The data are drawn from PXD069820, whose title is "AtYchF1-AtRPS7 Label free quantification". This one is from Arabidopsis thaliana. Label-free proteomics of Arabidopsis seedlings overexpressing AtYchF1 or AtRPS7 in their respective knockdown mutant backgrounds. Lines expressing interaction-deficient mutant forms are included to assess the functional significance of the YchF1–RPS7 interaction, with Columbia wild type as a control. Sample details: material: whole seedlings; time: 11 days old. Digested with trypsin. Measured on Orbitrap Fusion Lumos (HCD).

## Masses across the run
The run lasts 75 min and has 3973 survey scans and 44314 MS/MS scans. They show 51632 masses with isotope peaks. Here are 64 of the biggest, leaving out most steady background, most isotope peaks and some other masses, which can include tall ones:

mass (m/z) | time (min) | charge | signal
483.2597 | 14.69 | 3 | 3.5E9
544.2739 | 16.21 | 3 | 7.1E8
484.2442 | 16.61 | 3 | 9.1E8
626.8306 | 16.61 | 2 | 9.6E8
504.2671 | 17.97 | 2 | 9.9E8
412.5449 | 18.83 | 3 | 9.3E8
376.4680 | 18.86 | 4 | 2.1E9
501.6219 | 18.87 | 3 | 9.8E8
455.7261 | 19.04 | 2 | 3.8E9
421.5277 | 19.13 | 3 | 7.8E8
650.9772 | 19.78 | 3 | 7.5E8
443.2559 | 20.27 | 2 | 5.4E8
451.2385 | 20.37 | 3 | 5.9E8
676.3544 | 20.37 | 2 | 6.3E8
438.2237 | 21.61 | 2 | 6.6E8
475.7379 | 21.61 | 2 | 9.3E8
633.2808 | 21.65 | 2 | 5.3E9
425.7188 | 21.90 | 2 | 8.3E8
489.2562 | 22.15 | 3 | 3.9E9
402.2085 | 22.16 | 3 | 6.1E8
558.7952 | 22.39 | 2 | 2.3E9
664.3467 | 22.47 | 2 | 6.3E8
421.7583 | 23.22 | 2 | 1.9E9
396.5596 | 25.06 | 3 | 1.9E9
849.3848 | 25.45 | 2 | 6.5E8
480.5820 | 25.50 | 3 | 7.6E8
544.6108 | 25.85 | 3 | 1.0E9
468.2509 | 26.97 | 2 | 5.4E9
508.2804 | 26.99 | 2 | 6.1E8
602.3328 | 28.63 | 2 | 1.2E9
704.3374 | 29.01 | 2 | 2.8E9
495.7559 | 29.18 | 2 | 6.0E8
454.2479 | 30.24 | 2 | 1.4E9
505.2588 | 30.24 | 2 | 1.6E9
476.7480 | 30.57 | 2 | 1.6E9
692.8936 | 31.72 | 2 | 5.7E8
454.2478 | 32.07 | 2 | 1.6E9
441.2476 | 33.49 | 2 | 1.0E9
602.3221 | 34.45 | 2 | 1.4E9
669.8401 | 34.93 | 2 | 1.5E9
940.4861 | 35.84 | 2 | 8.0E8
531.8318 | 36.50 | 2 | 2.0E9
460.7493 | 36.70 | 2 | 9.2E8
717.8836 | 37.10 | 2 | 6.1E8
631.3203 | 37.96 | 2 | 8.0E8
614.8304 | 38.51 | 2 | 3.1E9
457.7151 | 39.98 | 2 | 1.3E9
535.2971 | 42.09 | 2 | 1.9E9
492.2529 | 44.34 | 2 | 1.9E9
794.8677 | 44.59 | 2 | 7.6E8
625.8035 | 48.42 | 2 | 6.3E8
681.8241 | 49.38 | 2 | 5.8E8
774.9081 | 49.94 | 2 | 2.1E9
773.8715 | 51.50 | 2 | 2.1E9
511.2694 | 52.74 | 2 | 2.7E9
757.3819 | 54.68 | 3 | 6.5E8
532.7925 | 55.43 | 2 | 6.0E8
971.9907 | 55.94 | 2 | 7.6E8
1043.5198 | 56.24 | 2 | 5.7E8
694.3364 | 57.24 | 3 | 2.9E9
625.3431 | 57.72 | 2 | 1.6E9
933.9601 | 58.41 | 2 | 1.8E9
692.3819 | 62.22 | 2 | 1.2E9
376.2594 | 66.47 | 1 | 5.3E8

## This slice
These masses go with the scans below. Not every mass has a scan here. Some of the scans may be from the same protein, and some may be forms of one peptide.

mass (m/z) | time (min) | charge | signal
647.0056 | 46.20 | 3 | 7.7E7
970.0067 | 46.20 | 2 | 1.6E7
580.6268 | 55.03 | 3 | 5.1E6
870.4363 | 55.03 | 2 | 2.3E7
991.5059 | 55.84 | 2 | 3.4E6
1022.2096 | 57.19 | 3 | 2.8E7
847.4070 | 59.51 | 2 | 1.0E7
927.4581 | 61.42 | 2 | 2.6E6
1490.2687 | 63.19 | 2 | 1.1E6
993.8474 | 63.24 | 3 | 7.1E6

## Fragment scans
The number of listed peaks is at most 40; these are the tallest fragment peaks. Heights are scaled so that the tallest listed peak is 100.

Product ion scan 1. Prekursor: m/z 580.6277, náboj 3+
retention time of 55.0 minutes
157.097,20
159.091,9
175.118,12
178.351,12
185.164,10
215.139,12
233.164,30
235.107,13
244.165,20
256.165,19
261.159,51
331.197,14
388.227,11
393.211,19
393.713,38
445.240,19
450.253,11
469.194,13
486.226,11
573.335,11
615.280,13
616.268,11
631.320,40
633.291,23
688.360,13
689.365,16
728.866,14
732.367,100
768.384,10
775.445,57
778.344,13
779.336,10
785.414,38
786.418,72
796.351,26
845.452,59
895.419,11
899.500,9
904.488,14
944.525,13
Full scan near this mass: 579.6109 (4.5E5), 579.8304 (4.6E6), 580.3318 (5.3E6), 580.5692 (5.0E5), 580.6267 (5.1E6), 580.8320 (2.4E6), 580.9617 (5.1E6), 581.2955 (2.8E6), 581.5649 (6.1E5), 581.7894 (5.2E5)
Match: QVEEFYVITWNSPK, probability 0.99
Fragment assignments:
- y3-H2O++, 157.097
- imm W, 159.091
- int IT, 215.139
- y2, 244.165
- y3, 331.197
- y4, 445.240
- b4-NH3, 469.194
- b5-H2O, 615.280
- y5, 631.320
- b5, 633.291
- y6, 732.367
- b6-H2O, 778.344
- b6, 796.351
- y7, 845.452
- b7, 895.419
- y8, 944.525

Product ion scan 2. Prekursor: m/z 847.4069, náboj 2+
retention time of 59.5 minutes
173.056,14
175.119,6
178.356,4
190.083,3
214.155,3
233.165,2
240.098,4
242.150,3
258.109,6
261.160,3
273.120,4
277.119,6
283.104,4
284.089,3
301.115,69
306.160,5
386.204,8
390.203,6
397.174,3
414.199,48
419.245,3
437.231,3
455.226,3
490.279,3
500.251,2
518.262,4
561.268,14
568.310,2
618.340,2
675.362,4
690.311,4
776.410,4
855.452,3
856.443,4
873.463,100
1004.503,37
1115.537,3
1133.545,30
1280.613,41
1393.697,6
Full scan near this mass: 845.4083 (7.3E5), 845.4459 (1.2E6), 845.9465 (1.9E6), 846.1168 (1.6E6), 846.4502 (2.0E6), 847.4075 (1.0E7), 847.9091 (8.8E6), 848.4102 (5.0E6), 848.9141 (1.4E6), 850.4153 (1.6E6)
Match: (carb)-EQIFEMPTGGAAIMR, probability 0.90
Fragment assignments:
- b1, 173.056
- y1, 175.119
- int QI-CO, 214.155
- int IF-CO, 233.165
- int QI, 242.150
- int IF, 261.160
- a2, 273.120
- int FE, 277.119
- b2-H2O, 283.104
- b2-NH3, 284.089
- b2, 301.115
- y2, 306.160
- a3, 386.204
- int IFE, 390.203
- b3-NH3, 397.174
- b3, 414.199
- y3, 419.245
- y9++, 437.231
- int PTGGAA, 455.226
- y4, 490.279
- int QIFE, 518.262
- b4, 561.268
- y6, 618.340
- y7, 675.362
- b5, 690.311
- y8, 776.410
- y9-H2O, 855.452
- y9-NH3, 856.443
- y9, 873.463
- y10, 1004.503
- y11-H2O, 1115.537
- y11, 1133.545
- y12, 1280.613
- y13, 1393.697

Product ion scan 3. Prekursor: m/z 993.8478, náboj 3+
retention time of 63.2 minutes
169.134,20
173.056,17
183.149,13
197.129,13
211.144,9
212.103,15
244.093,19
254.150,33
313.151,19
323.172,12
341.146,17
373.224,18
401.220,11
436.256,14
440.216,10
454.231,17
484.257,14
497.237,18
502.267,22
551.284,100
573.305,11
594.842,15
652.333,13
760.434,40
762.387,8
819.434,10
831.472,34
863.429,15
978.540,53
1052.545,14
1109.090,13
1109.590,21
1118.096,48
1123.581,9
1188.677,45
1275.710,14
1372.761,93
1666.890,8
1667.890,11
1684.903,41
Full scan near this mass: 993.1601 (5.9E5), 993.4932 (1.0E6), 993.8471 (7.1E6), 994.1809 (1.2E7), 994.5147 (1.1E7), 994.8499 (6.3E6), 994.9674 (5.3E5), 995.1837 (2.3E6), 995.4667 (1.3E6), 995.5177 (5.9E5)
Match: (carb)-EAPVGFTPPQLDPNTPSPIFAGSTGGLLR, probability 0.40
Fragment assignments:
- int PV-CO, 169.134
- b1, 173.056
- int PI-CO, 183.149
- int PV, 197.129
- int PI, 211.144
- int PN, 212.103
- b2, 244.093
- int PVG, 254.150
- a3, 313.151
- int PPQ, 323.172
- b3, 341.146
- int PVGF, 401.220
- int PPQL, 436.256
- b4, 440.216
- int PQLD, 454.231
- b5, 497.237
- int PVGFT, 502.267
- int PPQLD, 551.284
- int PIFAGS, 573.305
- y12++, 594.842
- y8, 760.434
- y9, 831.472
- y10, 978.540
- y22-H2O++, 1109.090
- y22-NH3++, 1109.590
- y22++, 1118.096
- y12, 1188.677
- y13, 1275.710
- y14, 1372.761
- y17-H2O, 1666.890
- y17-NH3, 1667.890
- y17, 1684.903

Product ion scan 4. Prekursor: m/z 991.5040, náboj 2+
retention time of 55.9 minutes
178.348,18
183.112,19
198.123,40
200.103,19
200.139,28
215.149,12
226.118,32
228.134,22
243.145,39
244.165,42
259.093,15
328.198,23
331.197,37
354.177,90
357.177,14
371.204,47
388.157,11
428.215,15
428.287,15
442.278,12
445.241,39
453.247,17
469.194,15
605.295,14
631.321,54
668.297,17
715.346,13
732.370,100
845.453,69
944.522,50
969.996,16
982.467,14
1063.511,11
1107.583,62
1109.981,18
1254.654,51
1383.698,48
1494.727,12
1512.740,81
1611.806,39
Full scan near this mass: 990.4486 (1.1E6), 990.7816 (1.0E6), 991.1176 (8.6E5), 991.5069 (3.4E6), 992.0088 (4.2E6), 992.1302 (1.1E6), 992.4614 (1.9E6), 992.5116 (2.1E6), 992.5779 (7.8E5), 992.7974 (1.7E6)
Match: K(carb)AQVEEFYVITWNSPK, probability 0.50; else (carb)-KAQVEEFYVITWNSPK, probability 0.40
The fragments leave the site open.
Fragment assignments (first sequence):
- int AQ, 200.103
- int QV-CO, 200.139
- a2, 215.149
- b2-NH3, 226.118
- int QV, 228.134
- b2, 243.145
- y2, 244.165
- int EE, 259.093
- y3, 331.197
- b3-NH3, 354.177
- int QVE, 357.177
- b3, 371.204
- y4-NH3, 428.215
- y4, 445.241
- b4-NH3, 453.247
- y5, 631.321
- y6-NH3, 715.346
- y6, 732.370
- y7, 845.453
- y8, 944.522
- y9, 1107.583
- y10, 1254.654
- y11, 1383.698
- y12-H2O, 1494.727
- y12, 1512.740
- y13, 1611.806

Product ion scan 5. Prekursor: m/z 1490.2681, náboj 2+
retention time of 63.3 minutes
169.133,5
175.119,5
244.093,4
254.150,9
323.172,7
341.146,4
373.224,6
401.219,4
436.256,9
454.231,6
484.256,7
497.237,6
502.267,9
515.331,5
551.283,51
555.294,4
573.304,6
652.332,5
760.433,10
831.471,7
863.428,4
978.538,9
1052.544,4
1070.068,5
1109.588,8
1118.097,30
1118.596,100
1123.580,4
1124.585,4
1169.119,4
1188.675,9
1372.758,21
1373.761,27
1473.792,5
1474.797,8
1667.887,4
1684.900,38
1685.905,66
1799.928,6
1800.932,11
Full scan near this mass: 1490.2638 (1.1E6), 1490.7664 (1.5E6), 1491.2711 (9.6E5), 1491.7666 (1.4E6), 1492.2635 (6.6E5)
Match: (carb)-EAPVGFTPPQLDPNTPSPIFAGSTGGLLR, probability 0.90
Fragment assignments:
- y1, 175.119
- b2, 244.093
- int PVG, 254.150
- int PPQ, 323.172
- b3, 341.146
- int PVGF, 401.219
- int PPQL, 436.256
- int PQLD, 454.231
- b5, 497.237
- int PVGFT, 502.267
- y5, 515.331
- int PPQLD, 551.283
- int PIFAGS, 573.304
- y8, 760.433
- y9, 831.471
- y10, 978.538
- y22-NH3++, 1109.588
- y22++, 1118.097
- y12, 1188.675
- y14, 1372.758
- y14 isotope, 1373.761
- y17-NH3, 1667.887
- y17, 1684.900
- y17 isotope, 1685.905
- y18, 1799.928
- y18 isotope, 1800.932

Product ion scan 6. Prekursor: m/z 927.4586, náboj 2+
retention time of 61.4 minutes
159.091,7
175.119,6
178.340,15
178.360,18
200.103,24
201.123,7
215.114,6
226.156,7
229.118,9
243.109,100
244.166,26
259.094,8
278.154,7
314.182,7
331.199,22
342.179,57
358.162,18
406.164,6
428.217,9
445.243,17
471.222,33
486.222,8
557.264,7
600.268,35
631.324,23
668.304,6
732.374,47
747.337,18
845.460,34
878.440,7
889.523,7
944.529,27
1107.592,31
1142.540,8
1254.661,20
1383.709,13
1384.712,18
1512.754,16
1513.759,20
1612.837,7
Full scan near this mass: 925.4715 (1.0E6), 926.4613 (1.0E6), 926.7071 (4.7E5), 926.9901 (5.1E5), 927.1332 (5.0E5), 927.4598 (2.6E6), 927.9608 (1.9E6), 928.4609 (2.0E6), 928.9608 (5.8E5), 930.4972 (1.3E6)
Against scan 1, the neutral mass is about 114.04 Da heavier. The peaks in common include that scan's y2, y3, y4, y5, y6, y7 and y8. Moved by the same mass: that scan's b5 to 747.337 (b6 here).
Match: (carb)-AQVEEFYVITWNSPK, probability 0.90
Fragment assignments:
- imm W, 159.091
- int VE-CO, 201.123
- a2, 215.114
- y2-H2O, 226.156
- int VE, 229.118
- b2, 243.109
- y2, 244.166
- int EE, 259.094
- a3, 314.182
- y3, 331.199
- b3, 342.179
- int VEE, 358.162
- int EEF, 406.164
- y4-NH3, 428.217
- y4, 445.243
- b4, 471.222
- int QVEE, 486.222
- b5, 600.268
- y5, 631.324
- y6, 732.374
- b6, 747.337
- y7, 845.460
- y8, 944.529
- y9, 1107.592
- y10, 1254.661
- y11, 1383.709
- y11 isotope, 1384.712
- y12, 1512.754
- y12 isotope, 1513.759

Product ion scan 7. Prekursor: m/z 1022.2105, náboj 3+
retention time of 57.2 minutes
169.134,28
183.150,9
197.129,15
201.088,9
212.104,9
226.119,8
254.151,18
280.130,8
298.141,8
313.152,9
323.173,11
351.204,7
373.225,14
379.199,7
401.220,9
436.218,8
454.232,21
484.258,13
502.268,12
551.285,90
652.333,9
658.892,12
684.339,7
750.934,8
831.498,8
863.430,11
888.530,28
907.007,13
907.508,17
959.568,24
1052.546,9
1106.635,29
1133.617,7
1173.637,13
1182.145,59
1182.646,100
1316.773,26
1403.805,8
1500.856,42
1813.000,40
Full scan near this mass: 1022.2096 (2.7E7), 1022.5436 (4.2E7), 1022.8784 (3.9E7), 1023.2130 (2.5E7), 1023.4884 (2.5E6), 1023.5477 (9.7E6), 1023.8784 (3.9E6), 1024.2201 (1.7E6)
Match: EAPVGFTPPQLDPNTPSPIFAGSTGGLLRK, probability 0.90
Fragment assignments:
- int PV-CO, 169.134
- int PV, 197.129
- b2, 201.088
- int PN, 212.104
- int PQ, 226.119
- int PVG, 254.151
- b3-H2O, 280.130
- b3, 298.141
- int PNT, 313.152
- int PPQ, 323.173
- b4-H2O, 379.199
- int PVGF, 401.220
- b5-H2O, 436.218
- b5, 454.232
- int PVGFT, 502.268
- int PPQLD, 551.285
- y13++, 658.892
- b7-H2O, 684.339
- y15++, 750.934
- y9, 888.530
- y18++, 907.007
- y18++ isotope, 907.508
- y10, 959.568
- y11, 1106.635
- y22++, 1133.617
- y23-NH3++, 1173.637
- y23++, 1182.145
- y23++ isotope, 1182.646
- y13, 1316.773
- y14, 1403.805
- y15, 1500.856
- y18, 1813.000

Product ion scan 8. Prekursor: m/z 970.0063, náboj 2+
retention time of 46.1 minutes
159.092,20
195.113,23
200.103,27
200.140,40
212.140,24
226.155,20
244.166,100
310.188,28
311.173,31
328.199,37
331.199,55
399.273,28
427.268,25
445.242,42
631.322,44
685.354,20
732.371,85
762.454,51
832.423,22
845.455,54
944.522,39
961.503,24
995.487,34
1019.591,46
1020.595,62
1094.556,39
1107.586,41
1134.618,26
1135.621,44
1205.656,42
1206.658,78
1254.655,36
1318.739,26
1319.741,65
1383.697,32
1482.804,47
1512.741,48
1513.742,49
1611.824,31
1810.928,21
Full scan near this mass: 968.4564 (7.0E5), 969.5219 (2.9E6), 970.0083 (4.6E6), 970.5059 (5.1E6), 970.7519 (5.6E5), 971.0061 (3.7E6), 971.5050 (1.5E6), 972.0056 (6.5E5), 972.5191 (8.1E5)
Relative to scan 1, this peptide measures about 199.14 Da heavier. Shared peaks include that scan's y2, y3, y4, y5, y6, y7 and y8. Shifted by that mass: scan 1's b5 to 832.423 (b7 here), b6 to 995.487 (b8 here), b7 to 1094.556 (b9 here).
Match: KAQVEEFYVITWNSPK, probability 0.99
Fragment assignments:
- imm W, 159.092
- int AQ, 200.103
- b2, 200.140
- y2-H2O, 226.155
- y2, 244.166
- b3-H2O, 310.188
- b3-NH3, 311.173
- b3, 328.199
- y3, 331.199
- a4, 399.273
- b4, 427.268
- y4, 445.242
- y5, 631.322
- b6, 685.354
- y6, 732.371
- b7, 832.423
- y7, 845.455
- y8, 944.522
- b8, 995.487
- b9, 1094.556
- y9, 1107.586
- y10, 1254.655
- y11, 1383.697
- y12, 1512.741
- y12 isotope, 1513.742
- y13, 1611.824

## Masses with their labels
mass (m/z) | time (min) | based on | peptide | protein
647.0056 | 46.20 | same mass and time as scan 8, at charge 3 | KAQVEEFYVITWNSPK | psaD1 (or a close relative)
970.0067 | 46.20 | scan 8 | KAQVEEFYVITWNSPK | psaD1 (or a close relative)
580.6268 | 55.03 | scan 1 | QVEEFYVITWNSPK | psaD1 (or a close relative)
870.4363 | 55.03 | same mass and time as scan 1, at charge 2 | QVEEFYVITWNSPK | psaD1 (or a close relative)
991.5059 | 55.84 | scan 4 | K(carb)AQVEEFYVITWNSPK (site uncertain) | psaD1 (or a close relative)
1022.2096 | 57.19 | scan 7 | EAPVGFTPPQLDPNTPSPIFAGSTGGLLRK | psaD1 (or a close relative)
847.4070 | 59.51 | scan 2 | (carb)-EQIFEMPTGGAAIMR | psaD1 (or a close relative)
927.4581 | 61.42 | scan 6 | (carb)-AQVEEFYVITWNSPK | psaD1 (or a close relative)
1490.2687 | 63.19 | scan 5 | (carb)-EAPVGFTPPQLDPNTPSPIFAGSTGGLLR | psaD1 (or a close relative)
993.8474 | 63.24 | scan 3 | (carb)-EAPVGFTPPQLDPNTPSPIFAGSTGGLLR (only a guess) | psaD1 (or a close relative), if the peptide is right

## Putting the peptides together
- Scans 1, 2, 4, 5, 6, 7 and 8: 6 peptides of Photosystem I reaction center subunit II-1, chloroplastic (psaD1, Q9S7H1). These scans cover residues 62-121 of its 208 residues. Each could also come from a close relative. Scan 3 may belong here too.